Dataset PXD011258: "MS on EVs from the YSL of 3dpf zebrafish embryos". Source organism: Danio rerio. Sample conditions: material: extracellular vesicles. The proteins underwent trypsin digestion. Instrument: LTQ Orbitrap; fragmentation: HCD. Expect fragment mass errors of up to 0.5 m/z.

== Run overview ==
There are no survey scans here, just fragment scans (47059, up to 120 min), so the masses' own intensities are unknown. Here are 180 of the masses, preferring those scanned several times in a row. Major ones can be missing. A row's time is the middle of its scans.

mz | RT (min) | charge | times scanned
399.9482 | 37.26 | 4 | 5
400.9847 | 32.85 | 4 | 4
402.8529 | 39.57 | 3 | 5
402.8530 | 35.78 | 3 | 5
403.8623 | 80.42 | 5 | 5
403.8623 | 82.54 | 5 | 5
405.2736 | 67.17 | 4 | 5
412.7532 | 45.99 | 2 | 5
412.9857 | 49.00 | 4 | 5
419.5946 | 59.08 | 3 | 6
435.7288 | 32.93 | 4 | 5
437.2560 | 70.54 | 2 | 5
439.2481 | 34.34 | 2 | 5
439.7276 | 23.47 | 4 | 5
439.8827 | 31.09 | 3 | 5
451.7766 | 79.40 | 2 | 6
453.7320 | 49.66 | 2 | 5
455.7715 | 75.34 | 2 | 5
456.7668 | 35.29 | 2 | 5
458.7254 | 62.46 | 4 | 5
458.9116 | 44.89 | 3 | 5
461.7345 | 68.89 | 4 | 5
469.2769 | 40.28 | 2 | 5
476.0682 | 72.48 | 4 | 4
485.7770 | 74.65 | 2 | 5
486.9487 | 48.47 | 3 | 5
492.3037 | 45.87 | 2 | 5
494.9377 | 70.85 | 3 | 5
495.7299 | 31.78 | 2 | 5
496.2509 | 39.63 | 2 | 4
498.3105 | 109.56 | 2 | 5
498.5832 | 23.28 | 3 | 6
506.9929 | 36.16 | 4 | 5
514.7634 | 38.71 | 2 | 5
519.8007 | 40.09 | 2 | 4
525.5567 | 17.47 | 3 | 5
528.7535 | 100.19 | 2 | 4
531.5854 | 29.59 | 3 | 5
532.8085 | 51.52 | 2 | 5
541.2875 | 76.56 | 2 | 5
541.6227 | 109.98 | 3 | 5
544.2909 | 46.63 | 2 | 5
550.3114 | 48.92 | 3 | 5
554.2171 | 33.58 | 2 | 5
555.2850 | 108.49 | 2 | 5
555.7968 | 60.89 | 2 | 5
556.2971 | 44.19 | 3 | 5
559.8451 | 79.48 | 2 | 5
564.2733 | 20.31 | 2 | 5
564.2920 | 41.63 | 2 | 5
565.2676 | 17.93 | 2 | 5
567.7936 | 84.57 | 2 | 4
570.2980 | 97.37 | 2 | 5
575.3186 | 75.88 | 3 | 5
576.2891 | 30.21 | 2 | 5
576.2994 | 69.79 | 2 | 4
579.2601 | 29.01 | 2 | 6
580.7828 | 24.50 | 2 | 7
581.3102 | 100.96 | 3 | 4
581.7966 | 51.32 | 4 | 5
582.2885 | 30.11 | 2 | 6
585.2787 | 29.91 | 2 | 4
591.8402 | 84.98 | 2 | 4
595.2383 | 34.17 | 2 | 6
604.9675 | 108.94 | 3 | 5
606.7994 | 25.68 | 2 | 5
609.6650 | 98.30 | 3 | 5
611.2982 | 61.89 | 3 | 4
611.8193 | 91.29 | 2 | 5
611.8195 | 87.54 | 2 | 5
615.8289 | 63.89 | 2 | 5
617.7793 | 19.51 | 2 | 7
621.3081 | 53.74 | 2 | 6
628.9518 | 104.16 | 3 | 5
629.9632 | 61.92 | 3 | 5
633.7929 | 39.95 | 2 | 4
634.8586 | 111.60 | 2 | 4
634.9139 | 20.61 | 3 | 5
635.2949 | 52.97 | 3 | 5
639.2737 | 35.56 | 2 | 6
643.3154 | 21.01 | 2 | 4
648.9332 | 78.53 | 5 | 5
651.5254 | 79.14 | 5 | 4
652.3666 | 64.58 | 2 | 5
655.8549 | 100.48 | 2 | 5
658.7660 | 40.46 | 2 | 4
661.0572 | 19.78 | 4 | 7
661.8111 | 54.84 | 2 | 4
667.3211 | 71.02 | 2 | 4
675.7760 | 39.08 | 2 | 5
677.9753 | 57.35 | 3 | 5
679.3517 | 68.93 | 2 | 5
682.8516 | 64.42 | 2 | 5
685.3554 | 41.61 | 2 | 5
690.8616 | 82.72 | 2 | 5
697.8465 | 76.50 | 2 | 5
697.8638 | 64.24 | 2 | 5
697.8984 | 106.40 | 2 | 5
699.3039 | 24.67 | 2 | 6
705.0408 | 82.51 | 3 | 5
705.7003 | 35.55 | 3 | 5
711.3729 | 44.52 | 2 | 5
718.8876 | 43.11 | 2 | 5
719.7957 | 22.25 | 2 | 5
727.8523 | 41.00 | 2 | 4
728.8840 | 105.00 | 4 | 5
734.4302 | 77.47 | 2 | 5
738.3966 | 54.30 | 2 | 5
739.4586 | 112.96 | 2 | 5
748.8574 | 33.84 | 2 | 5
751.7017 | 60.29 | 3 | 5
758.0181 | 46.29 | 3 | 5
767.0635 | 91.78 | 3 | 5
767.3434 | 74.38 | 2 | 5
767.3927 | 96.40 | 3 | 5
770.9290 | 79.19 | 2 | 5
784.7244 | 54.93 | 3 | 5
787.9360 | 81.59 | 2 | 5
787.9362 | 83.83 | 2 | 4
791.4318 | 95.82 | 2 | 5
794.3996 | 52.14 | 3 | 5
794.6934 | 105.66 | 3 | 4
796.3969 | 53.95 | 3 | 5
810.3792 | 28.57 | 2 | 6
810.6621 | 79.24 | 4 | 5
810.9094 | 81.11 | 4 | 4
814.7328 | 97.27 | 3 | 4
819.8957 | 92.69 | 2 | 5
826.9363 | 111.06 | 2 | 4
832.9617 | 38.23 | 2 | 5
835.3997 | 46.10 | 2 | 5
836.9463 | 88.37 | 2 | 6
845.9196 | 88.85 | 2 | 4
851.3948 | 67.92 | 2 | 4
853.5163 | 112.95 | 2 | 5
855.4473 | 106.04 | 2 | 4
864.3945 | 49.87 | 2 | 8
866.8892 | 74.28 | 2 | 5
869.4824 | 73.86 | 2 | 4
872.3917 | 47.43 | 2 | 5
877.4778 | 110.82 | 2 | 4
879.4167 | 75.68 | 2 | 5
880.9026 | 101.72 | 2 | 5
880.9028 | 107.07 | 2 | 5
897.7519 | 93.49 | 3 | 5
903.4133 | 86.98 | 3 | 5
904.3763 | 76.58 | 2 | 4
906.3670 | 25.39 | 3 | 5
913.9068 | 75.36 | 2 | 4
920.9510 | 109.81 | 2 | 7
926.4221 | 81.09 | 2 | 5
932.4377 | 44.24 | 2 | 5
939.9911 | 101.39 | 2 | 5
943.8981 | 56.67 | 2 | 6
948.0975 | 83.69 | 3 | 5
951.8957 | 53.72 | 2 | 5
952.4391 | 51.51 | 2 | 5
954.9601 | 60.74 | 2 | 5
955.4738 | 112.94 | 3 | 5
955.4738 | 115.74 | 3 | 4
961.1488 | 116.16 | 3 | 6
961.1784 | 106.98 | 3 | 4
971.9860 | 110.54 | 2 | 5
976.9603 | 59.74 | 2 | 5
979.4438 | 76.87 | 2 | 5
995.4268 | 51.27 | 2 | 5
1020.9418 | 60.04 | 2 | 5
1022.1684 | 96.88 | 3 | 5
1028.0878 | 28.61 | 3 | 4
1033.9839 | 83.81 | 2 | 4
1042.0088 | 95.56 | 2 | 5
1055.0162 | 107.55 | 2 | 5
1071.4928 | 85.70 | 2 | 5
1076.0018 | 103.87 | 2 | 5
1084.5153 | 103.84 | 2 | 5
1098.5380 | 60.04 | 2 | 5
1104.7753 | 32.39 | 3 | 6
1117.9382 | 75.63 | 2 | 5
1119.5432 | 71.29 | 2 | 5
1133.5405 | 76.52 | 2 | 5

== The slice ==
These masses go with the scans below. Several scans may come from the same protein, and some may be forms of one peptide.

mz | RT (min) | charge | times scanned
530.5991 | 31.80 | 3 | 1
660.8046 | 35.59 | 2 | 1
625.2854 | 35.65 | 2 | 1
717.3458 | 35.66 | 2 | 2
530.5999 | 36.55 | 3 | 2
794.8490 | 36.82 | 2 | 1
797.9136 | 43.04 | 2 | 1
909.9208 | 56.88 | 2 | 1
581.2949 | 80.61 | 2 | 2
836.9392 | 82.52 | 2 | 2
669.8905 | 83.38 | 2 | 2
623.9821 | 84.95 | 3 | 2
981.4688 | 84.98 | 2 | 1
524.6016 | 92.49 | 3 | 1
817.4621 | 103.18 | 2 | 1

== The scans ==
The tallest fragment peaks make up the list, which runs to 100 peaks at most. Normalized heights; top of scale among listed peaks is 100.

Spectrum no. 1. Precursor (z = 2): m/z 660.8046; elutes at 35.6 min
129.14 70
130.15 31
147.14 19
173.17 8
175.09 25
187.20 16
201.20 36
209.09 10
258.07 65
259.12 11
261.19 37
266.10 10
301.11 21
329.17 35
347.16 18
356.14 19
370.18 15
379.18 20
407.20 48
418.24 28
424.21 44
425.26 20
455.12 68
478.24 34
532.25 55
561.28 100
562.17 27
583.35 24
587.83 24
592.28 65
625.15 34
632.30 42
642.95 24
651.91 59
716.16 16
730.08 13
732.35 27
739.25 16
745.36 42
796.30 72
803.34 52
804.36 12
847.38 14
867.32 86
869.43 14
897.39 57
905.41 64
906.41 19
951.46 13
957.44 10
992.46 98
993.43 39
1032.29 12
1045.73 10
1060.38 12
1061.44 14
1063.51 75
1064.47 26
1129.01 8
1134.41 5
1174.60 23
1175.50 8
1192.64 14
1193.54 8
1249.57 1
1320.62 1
Leading candidate: AGEASC[Carbamidomethyl]LAHYNK, very strong, 99%
From: a variant or close relative of Histone cluster 1 H2A family member 4 (hist1h2a4, A0AC58IZF0)
Identified fragments: 129.14 [b2 or y1-H2O], 147.14 [y1], 258.07 [b3], 261.19 [y2], 301.11 [a4], 329.17 [b4], 407.20 [y3-NH3], 424.21 [y3], 532.25 [y9²⁺], 561.28 [y4], 562.17 [y4 M+1], 587.83 [b11²⁺ or y10-H2O²⁺], 625.15 [y11²⁺], 632.30 [y5], 651.91 [precursor-H2O²⁺], 732.35 [a8], 745.36 [y6], 869.43 [a9], 897.39 [b9], 905.41 [y7], 906.41 [y7 M+1], 992.46 [y8], 993.43 [y8 M+1], 1060.38 [b10], 1063.51 [y9], 1064.47 [y9 M+1], 1174.60 [b11 or y10-H2O], 1192.64 [y10], 1193.54 [y10 M+1], 1249.57 [y11]

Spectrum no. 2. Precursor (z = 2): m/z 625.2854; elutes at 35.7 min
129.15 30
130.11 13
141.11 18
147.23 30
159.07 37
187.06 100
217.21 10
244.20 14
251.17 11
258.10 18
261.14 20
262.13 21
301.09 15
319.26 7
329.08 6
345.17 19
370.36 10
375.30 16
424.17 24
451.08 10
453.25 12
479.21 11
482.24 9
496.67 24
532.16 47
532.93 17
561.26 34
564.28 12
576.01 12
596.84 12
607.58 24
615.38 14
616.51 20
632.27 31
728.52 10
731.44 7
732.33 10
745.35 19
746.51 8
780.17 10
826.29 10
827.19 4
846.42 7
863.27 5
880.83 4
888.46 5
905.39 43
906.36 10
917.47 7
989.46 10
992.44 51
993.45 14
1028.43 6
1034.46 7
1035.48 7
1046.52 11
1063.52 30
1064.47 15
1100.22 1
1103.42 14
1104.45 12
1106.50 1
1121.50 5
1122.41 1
Against scan 1, this peptide measures about 71.04 Da lighter. Shared peaks include that scan's y3, y4, y5, y6, y7, y8, y9 and y9²⁺. Moved by the same mass: that scan's b3 to 187.06 (b2 here), b4 to 258.10 (b3 here), b9 to 826.29 (b8 here), b10 to 989.46 (b9 here).
Leading candidate: GEASC[Carbamidomethyl]LAHYNK, very strong, 99%
From: a variant or close relative of Histone cluster 1 H2A family member 4 (hist1h2a4, A0AC58IZF0)
Identified fragments: 129.15 [y1-H2O], 147.23 [y1], 159.07 [a2], 187.06 [b2], 244.20 [y2-NH3], 258.10 [b3], 261.14 [y2], 345.17 [b4], 424.17 [y3], 453.25 [y7²⁺], 496.67 [y8²⁺], 532.16 [y9²⁺], 561.26 [y4], 596.84 [y10²⁺], 616.51 [precursor-H2O²⁺], 632.27 [y5], 745.35 [y6], 746.51 [y6 M+1], 826.29 [b8], 827.19 [b8 M+1], 888.46 [y7-NH3], 905.39 [y7], 906.36 [y7 M+1], 989.46 [b9], 992.44 [y8], 993.45 [y8 M+1], 1063.52 [y9], 1064.47 [y9 M+1], 1103.42 [b10], 1104.45 [b10 M+1]

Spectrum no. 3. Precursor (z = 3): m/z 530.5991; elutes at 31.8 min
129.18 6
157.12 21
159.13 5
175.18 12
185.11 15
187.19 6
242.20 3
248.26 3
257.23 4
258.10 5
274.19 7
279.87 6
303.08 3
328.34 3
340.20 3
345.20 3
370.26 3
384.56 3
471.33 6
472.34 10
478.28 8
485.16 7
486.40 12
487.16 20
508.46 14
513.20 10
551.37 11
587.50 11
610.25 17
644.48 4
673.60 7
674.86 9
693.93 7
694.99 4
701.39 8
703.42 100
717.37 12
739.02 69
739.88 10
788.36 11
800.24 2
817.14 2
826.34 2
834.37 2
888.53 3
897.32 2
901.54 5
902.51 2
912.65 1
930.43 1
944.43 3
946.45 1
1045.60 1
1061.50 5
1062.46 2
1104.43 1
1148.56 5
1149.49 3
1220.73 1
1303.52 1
Leading candidate: IAGEASC[Carbamidomethyl]LAHYNKR, very strong, 99%
From: a variant or close relative of Histone cluster 1 H2A family member 4 (hist1h2a4, A0AC58IZF0)
Identified fragments: 157.12 [a2 or y1-H2O], 175.18 [y1], 185.11 [b2], 242.20 [b3], 303.08 [y2], 345.20 [b7²⁺], 487.16 [y13-H2O³⁺], 587.50 [b11²⁺], 610.25 [y10²⁺], 644.48 [b12²⁺], 674.86 [y11²⁺], 703.42 [y12²⁺], 717.37 [y5], 739.02 [y13²⁺], 788.36 [y6], 901.54 [y7], 902.51 [y7 M+1], 1061.50 [y8], 1062.46 [y8 M+1], 1148.56 [y9], 1149.49 [y9 M+1]

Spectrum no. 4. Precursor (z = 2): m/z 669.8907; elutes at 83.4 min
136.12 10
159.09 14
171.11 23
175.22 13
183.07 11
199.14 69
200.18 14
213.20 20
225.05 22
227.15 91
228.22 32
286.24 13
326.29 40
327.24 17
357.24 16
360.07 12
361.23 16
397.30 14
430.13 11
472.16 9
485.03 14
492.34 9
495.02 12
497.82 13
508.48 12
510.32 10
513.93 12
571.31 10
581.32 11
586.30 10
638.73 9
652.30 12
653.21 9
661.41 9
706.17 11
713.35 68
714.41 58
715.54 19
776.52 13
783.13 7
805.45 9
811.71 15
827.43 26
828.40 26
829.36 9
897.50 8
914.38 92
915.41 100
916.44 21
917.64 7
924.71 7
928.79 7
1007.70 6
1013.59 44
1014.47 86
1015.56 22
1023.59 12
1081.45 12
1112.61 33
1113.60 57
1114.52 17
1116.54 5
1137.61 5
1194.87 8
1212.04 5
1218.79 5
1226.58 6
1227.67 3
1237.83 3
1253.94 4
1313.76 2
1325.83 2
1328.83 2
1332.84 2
Leading candidate: LLVVSNPLEQAR, very strong, 99%
From: Alpha-mannosidase (man2a1, A0A0R4IVS5)
Identified fragments: 175.22 [y1], 199.14 [a2], 227.15 [b2], 326.29 [b3], 357.24 [y6²⁺ or y3-NH3], 397.30 [a4], 713.35 [y6], 827.43 [y7], 897.50 [y8-NH3], 914.38 [y8], 1013.59 [y9], 1112.61 [y10]

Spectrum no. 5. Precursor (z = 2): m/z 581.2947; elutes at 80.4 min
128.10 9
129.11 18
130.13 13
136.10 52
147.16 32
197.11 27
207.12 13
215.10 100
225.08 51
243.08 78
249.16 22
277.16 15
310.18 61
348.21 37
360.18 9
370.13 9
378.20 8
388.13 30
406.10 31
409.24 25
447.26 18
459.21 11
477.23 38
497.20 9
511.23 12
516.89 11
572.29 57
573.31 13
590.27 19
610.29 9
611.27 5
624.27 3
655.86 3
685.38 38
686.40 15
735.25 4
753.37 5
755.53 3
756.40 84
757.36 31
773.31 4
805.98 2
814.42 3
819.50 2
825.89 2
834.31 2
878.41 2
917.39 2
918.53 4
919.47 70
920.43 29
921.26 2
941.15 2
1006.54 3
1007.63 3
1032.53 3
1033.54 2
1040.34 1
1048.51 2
Leading candidate: [Delta:H(2)C(2)]-ESYAIYVYK, strong, 85%
From: Histone cluster 1 H2A family member 4 (hist1h2a4, A0AC58IZF0) (or a close relative)
Identified fragments: 128.10 [a1], 129.11 [y1-H2O], 136.10 [imm(Y)], 147.16 [y1], 215.10 [a2], 225.08 [b2-H2O], 243.08 [b2], 310.18 [y2], 378.20 [a3], 388.13 [b3-H2O], 406.10 [b3], 409.24 [y3], 459.21 [b4-H2O], 477.23 [b4], 590.27 [b5], 685.38 [y5], 686.40 [y5 M+1], 735.25 [b6-H2O], 753.37 [b6], 756.40 [y6], 757.36 [y6 M+1], 834.31 [b7-H2O], 919.47 [y7], 920.43 [y7 M+1], 1006.54 [y8]

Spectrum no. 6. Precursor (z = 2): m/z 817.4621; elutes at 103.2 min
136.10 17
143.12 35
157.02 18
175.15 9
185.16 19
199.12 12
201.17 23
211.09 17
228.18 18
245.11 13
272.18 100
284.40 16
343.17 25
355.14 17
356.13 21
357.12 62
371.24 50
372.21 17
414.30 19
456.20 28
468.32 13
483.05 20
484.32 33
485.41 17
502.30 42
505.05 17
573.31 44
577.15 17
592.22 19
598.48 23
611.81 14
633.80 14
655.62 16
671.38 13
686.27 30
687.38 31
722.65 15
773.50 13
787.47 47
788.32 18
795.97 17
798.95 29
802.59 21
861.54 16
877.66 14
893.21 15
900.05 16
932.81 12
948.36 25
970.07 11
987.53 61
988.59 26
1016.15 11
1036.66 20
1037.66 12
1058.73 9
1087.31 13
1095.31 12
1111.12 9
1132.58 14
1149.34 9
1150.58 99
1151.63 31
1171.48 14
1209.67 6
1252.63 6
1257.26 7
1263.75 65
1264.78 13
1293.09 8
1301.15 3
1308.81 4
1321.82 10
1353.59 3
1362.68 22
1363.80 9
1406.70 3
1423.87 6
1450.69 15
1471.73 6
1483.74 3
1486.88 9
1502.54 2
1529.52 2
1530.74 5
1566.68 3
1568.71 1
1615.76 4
Leading candidate: AAEVLYSLTLANIQK, very strong, 99%
From: Alpha-mannosidase (man2a1, A0A0R4IVS5)
Identified fragments: 136.10 [imm(Y)], 143.12 [b2], 272.18 [b3], 343.17 [a4], 371.24 [b4], 372.21 [b4 M+1], 456.20 [a5], 484.32 [b5], 502.30 [y4], 573.31 [y5], 787.47 [y7], 788.32 [y7 M+1], 987.53 [y9], 988.59 [y9 M+1], 1132.58 [b11], 1150.58 [y10], 1151.63 [y10 M+1], 1263.75 [y11], 1264.78 [y11 M+1], 1362.68 [y12], 1363.80 [y12 M+1]

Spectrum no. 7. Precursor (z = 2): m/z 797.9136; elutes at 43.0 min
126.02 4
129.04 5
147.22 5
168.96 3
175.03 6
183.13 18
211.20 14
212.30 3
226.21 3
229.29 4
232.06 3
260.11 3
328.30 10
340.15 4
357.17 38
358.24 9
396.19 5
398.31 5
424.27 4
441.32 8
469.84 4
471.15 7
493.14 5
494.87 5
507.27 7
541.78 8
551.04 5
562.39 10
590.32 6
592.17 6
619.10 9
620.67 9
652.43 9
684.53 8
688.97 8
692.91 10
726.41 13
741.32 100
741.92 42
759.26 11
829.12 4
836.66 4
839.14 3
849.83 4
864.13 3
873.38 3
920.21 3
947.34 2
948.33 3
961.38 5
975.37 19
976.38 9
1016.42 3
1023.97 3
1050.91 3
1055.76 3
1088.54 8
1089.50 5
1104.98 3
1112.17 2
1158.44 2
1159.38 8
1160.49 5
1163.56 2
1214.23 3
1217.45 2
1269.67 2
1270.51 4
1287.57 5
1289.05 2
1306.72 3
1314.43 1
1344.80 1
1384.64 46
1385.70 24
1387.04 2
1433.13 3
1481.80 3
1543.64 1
Leading candidate: IPPQAITDNNVQER, very strong, 99%
From: Alpha-mannosidase (man2a1, A0A0R4IVS5)
Identified fragments: 175.03 [y1], 183.13 [a2], 211.20 [b2], 507.27 [b5], 692.91 [y12²⁺], 741.32 [y13²⁺], 759.26 [y6], 975.37 [y8], 976.38 [y8 M+1], 1088.54 [y9], 1089.50 [y9 M+1], 1159.38 [y10], 1160.49 [y10 M+1], 1163.56 [b11], 1269.67 [y11-H2O], 1270.51 [y11-NH3], 1287.57 [y11], 1384.64 [y12], 1385.70 [y12 M+1], 1481.80 [y13]

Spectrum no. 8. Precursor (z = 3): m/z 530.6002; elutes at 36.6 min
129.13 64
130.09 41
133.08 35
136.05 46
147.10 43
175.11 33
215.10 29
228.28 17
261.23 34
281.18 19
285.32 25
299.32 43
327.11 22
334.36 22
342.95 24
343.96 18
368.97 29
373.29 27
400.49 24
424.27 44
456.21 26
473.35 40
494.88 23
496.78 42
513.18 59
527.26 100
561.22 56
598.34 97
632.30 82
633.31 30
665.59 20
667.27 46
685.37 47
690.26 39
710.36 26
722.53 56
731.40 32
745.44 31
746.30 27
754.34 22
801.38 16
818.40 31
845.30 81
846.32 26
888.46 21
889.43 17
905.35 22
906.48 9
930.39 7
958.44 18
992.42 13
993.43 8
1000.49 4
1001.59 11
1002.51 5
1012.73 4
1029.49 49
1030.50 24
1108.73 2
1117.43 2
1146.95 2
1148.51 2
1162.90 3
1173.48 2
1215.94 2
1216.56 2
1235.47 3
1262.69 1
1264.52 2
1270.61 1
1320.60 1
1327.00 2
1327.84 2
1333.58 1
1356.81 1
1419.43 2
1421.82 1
Compared with scan 1, the neutral mass is about 269.18 Da heavier. Shared peaks include scan 1's y1, y2, y3, y4, y5, y6, y7 and y8. Moved by the same mass: that scan's b3 to 527.26 (b5 here), b4 to 598.34 (b6 here).
Leading candidate: RIAGEASC[Carbamidomethyl]LAHYNK, very strong, 99%
From: a variant or close relative of Histone cluster 1 H2A family member 4 (hist1h2a4, A0AC58IZF0)
Identified fragments: 129.13 [a1 or y1-H2O], 136.05 [imm(Y)], 147.10 [y1], 261.23 [y2], 281.18 [y4²⁺], 334.36 [b7-H2O²⁺], 342.95 [b7²⁺], 373.29 [y6²⁺], 424.27 [y3], 496.78 [y8²⁺], 527.26 [b5], 561.22 [y4], 598.34 [b6], 632.30 [y5], 633.31 [y5 M+1], 665.59 [b12²⁺], 685.37 [b7], 722.53 [b13²⁺], 745.44 [y6], 845.30 [b8], 846.32 [b8 M+1], 905.35 [y7], 906.48 [y7 M+1], 958.44 [b9], 992.42 [y8], 993.43 [y8 M+1], 1029.49 [b10], 1030.50 [b10 M+1], 1148.51 [b11-H2O], 1320.60 [y12]

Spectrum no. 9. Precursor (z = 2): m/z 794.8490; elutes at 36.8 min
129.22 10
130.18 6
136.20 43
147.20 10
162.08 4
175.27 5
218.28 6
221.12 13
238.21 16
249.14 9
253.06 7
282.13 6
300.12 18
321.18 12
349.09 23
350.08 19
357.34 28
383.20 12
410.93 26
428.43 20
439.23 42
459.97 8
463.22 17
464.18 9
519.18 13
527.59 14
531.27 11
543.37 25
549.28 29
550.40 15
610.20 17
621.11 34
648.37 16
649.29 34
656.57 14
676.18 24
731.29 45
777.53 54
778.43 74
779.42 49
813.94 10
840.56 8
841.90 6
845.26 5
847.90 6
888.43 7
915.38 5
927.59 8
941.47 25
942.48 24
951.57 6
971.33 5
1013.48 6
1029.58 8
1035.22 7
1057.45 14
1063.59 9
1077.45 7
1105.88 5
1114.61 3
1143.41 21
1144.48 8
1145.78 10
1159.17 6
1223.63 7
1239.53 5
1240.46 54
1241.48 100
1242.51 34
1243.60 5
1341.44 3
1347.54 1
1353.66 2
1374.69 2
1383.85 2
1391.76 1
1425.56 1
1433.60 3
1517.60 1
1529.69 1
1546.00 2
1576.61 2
Leading candidate: YGQPSDYPAGENYK, very strong, 99%
From: Alpha-mannosidase (man2a1, A0A0R4IVS5)
Identified fragments: 221.12 [b2], 321.18 [a3], 349.09 [b3], 610.20 [y5], 621.11 [y11²⁺], 648.37 [b6], 778.43 [y7], 941.47 [y8], 1143.41 [y10], 1144.48 [y10 M+1], 1240.46 [y11]

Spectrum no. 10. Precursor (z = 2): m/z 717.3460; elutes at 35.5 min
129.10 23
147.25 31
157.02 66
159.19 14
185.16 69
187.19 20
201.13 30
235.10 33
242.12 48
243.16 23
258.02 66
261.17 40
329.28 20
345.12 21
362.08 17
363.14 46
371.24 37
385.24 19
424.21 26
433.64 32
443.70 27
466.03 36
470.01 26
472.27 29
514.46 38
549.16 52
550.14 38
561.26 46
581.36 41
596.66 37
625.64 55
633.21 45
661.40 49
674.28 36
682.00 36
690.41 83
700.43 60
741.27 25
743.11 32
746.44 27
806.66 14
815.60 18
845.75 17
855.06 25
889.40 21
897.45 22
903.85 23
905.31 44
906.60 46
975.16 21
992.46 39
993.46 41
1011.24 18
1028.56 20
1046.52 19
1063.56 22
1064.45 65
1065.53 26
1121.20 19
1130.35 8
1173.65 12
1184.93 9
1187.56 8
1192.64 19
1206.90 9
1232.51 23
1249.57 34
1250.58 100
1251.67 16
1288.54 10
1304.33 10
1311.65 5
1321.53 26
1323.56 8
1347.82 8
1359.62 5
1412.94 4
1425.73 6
Relative to scan 1, the neutral mass is about 113.08 Da heavier. The peaks in common include that scan's y1, y2, y4, y7, y8, y9, y10 and y11. Shifted by that mass: that scan's b3 to 371.24 (b4 here), b10 to 1173.65 (b11 here).
Leading candidate: IAGEASC[Carbamidomethyl]LAHYNK, very strong, 98%
From: a variant or close relative of Histone cluster 1 H2A family member 4 (hist1h2a4, A0AC58IZF0)
Identified fragments: 129.10 [y1-H2O], 147.25 [y1], 157.02 [a2], 185.16 [b2], 242.12 [b3], 261.17 [y2], 371.24 [b4], 424.21 [y3 or b5-H2O], 561.26 [y4], 905.31 [y7], 992.46 [y8], 1046.52 [y9-NH3], 1063.56 [y9], 1173.65 [b11], 1192.64 [y10], 1232.51 [y11-NH3], 1249.57 [y11]

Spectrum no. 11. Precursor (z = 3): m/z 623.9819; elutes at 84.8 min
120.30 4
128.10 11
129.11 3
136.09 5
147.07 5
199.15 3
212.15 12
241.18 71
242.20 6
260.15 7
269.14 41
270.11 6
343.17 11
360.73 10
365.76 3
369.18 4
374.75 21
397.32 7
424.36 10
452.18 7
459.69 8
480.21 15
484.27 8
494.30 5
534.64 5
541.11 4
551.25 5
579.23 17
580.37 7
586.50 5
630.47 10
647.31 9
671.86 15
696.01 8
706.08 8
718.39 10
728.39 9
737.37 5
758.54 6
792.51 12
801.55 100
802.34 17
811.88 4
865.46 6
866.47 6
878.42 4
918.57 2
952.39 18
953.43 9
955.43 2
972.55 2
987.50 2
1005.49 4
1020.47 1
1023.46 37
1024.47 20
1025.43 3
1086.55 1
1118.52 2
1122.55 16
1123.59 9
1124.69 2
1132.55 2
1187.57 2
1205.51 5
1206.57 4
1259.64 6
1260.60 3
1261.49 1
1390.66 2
Leading candidate: HQTGLTGPC[Carbamidomethyl]GLTSYHLK, very strong, 98%
From: Inositol 1,4,5-trisphosphate receptor-interacting protein isoform X1 (LOC794408, A0AC58JW50)
Identified fragments: 136.09 [imm(Y)], 147.07 [y1], 199.15 [y3²⁺], 260.15 [y2], 269.14 [b5²⁺], 374.75 [y6²⁺], 397.32 [y3], 424.36 [b4], 459.69 [y8²⁺], 579.23 [y10-H2O²⁺], 630.47 [y5-NH3], 647.31 [y5], 728.39 [b14-H2O²⁺], 737.37 [b14²⁺], 792.51 [b8], 918.57 [y8], 952.39 [b9], 953.43 [b9 M+1], 1122.55 [b11], 1123.59 [b11 M+1], 1205.51 [b12-H2O]

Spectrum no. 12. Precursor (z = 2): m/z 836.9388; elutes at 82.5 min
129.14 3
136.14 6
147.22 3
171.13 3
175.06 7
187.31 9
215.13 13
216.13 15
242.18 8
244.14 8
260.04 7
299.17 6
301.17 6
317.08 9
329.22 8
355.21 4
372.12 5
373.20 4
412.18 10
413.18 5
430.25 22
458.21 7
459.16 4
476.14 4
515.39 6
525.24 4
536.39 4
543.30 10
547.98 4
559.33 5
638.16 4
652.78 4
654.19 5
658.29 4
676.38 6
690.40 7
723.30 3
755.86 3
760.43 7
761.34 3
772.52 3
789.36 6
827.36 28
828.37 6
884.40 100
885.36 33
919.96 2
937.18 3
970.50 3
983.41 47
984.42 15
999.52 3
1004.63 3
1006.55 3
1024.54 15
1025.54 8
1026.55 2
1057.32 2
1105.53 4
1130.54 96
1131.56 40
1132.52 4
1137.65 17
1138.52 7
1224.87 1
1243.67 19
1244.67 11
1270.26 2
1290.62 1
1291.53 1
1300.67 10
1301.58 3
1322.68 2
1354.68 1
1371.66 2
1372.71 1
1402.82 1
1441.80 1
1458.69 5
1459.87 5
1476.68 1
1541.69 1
Leading candidate: LTSQIFVGPTYYQR, very strong, 99%
From: DNA-directed RNA polymerase subunit beta (polr2b, A0A8M1N6S0)
Identified fragments: 136.14 [imm(Y)], 175.06 [y1], 187.31 [a2], 215.13 [b2], 412.18 [b4-H2O], 430.25 [b4], 515.39 [a5], 525.24 [b5-H2O], 543.30 [b5], 690.40 [b6], 772.52 [b7-NH3], 789.36 [b7], 827.36 [y6], 884.40 [y7], 885.36 [y7 M+1], 983.41 [y8], 984.42 [y8 M+1], 1130.54 [y9], 1131.56 [y9 M+1], 1243.67 [y10], 1244.67 [y10 M+1], 1354.68 [y11-NH3], 1371.66 [y11], 1372.71 [y11 M+1], 1458.69 [y12], 1459.87 [y12 M+1]

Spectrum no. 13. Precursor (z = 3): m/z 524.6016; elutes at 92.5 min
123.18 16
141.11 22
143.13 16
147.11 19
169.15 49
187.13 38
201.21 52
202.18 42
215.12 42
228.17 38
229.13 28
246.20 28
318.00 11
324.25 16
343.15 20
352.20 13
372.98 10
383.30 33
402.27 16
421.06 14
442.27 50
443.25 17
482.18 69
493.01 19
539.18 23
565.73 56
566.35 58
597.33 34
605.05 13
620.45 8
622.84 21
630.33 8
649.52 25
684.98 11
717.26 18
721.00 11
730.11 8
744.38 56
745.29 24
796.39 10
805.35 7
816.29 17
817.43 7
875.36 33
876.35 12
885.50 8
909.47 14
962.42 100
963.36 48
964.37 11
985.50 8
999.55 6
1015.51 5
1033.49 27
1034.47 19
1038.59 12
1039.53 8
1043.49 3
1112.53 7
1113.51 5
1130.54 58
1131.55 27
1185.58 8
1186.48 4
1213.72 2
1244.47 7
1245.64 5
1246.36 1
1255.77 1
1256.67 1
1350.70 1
Leading candidate: VDINPASMFDVHVK, very strong, 99%
From: Glycogen phosphorylase, liver form isoform X2 (pygl, A0AC58H0W7)
Identified fragments: 147.11 [y1], 187.13 [a2], 215.12 [b2], 228.17 [y2-H2O], 246.20 [y2], 383.30 [y3], 442.27 [b4], 443.25 [b4 M+1], 482.18 [y4 or y8²⁺], 539.18 [b5], 565.73 [y10²⁺], 597.33 [y5], 622.84 [y11²⁺], 744.38 [y6], 745.29 [y6 M+1], 875.36 [y7], 876.35 [y7 M+1], 962.42 [y8], 963.36 [y8 M+1], 1015.51 [y9-H2O], 1033.49 [y9], 1034.47 [y9 M+1], 1112.53 [y10-H2O], 1130.54 [y10], 1131.55 [y10 M+1], 1244.47 [y11], 1245.64 [y11 M+1]

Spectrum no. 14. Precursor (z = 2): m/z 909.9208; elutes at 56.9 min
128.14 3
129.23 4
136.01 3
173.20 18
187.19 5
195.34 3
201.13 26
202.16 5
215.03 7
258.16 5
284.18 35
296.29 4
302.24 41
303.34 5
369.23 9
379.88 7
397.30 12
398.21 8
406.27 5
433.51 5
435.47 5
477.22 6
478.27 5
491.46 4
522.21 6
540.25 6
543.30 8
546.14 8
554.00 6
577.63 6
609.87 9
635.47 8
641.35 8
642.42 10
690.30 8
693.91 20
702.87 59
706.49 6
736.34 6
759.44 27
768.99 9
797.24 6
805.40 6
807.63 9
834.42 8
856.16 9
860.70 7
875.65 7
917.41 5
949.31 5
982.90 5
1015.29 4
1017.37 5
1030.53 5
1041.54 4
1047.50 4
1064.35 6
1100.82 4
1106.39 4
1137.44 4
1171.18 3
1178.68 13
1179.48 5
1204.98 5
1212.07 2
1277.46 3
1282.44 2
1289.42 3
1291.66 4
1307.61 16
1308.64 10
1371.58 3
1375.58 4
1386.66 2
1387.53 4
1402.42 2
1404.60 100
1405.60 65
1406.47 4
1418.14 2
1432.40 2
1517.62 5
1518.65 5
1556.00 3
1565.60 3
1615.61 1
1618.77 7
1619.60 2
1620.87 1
Leading candidate: TVTLPENDDELDSTNR, very strong, 99%
From: DNA-directed RNA polymerase subunit beta (polr2b, A0A8M1N6S0)
Identified fragments: 173.20 [a2], 201.13 [b2], 284.18 [b3-H2O], 302.24 [b3], 397.30 [b4-H2O], 477.22 [y4], 641.35 [b6], 693.91 [y12-H2O²⁺], 702.87 [y12²⁺], 759.44 [y13²⁺], 834.42 [y7], 1047.50 [y9-NH3], 1178.68 [y10], 1179.48 [y10 M+1], 1307.61 [y11], 1308.64 [y11 M+1], 1386.66 [y12-H2O], 1387.53 [y12-NH3], 1404.60 [y12], 1405.60 [y12 M+1], 1517.62 [y13], 1518.65 [y13 M+1], 1618.77 [y14], 1619.60 [y14 M+1]

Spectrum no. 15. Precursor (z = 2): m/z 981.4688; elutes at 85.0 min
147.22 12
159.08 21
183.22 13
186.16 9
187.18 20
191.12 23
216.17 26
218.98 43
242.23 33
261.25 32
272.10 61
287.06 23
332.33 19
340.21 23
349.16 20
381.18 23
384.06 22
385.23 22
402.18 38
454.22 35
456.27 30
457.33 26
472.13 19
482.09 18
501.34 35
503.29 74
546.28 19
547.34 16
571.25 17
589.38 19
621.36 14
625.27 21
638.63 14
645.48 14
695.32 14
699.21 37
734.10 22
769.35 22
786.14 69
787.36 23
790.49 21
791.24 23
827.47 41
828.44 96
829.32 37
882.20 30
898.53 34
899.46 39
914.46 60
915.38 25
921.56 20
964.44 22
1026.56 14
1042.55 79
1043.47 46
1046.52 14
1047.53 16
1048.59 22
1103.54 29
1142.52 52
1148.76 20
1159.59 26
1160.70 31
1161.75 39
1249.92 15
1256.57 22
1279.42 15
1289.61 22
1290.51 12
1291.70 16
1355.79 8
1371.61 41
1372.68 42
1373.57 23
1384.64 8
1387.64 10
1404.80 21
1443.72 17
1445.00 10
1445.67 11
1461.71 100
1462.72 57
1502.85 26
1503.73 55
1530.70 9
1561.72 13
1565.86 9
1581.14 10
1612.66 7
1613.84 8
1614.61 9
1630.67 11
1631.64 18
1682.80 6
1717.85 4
Leading candidate: AFLQMDDVQQSQDALPR, very strong, 99%
From: Alpha-mannosidase (man2a1, A0A0R4IVS5)
Identified fragments: 191.12 [a2], 218.98 [b2], 272.10 [y2], 332.33 [b3], 385.23 [y3], 456.27 [y4], 571.25 [y5], 699.21 [y6], 769.35 [y7-NH3], 786.14 [y7], 914.46 [y8], 915.38 [y8 M+1], 1042.55 [y9], 1043.47 [y9 M+1], 1048.59 [b9], 1159.59 [b10-NH3], 1256.57 [y11], 1371.61 [y12], 1372.68 [y12 M+1], 1502.85 [y13], 1612.66 [y14-H2O], 1630.67 [y14]

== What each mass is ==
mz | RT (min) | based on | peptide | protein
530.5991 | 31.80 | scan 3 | IAGEASC[Carbamidomethyl]LAHYNKR | a variant or close relative of hist1h2a4
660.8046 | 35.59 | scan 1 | AGEASC[Carbamidomethyl]LAHYNK | a variant or close relative of hist1h2a4
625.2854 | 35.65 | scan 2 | GEASC[Carbamidomethyl]LAHYNK | a variant or close relative of hist1h2a4
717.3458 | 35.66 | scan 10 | IAGEASC[Carbamidomethyl]LAHYNK | a variant or close relative of hist1h2a4
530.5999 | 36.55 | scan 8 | RIAGEASC[Carbamidomethyl]LAHYNK | a variant or close relative of hist1h2a4
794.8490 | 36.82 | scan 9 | YGQPSDYPAGENYK | man2a1
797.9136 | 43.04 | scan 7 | IPPQAITDNNVQER | man2a1
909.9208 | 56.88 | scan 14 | TVTLPENDDELDSTNR | polr2b
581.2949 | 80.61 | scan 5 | [Delta:H(2)C(2)]-ESYAIYVYK | hist1h2a4 (or a close relative)
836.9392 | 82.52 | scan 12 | LTSQIFVGPTYYQR | polr2b
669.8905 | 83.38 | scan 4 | LLVVSNPLEQAR | man2a1
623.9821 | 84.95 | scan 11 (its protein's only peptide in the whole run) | HQTGLTGPC[Carbamidomethyl]GLTSYHLK | Inositol 1,4,5-trisphosphate receptor-interacting protein isoform X1 (A0AC58JW50) (rests on one peptide)
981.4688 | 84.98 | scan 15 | AFLQMDDVQQSQDALPR | man2a1
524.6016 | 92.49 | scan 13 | VDINPASMFDVHVK | pygl
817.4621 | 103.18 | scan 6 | AAEVLYSLTLANIQK | man2a1

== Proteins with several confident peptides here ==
- Scans 1, 2, 3, 5, 8 and 10: 6 peptides of Histone cluster 1 H2A family member 4 (hist1h2a4, A0AC58IZF0) or of its close relatives.
- Scans 4, 6, 7, 9 and 15: 5 peptides of Alpha-mannosidase (man2a1, A0A0R4IVS5). These scans cover residues 384-397, 528-556, 623-639 and 651-662 of its 1150 residues.
- Scans 12 and 14: 2 peptides of DNA-directed RNA polymerase subunit beta (polr2b, A0A8M1N6S0). These scans cover residues 870-885 and 1037-1050 of its 1174 residues.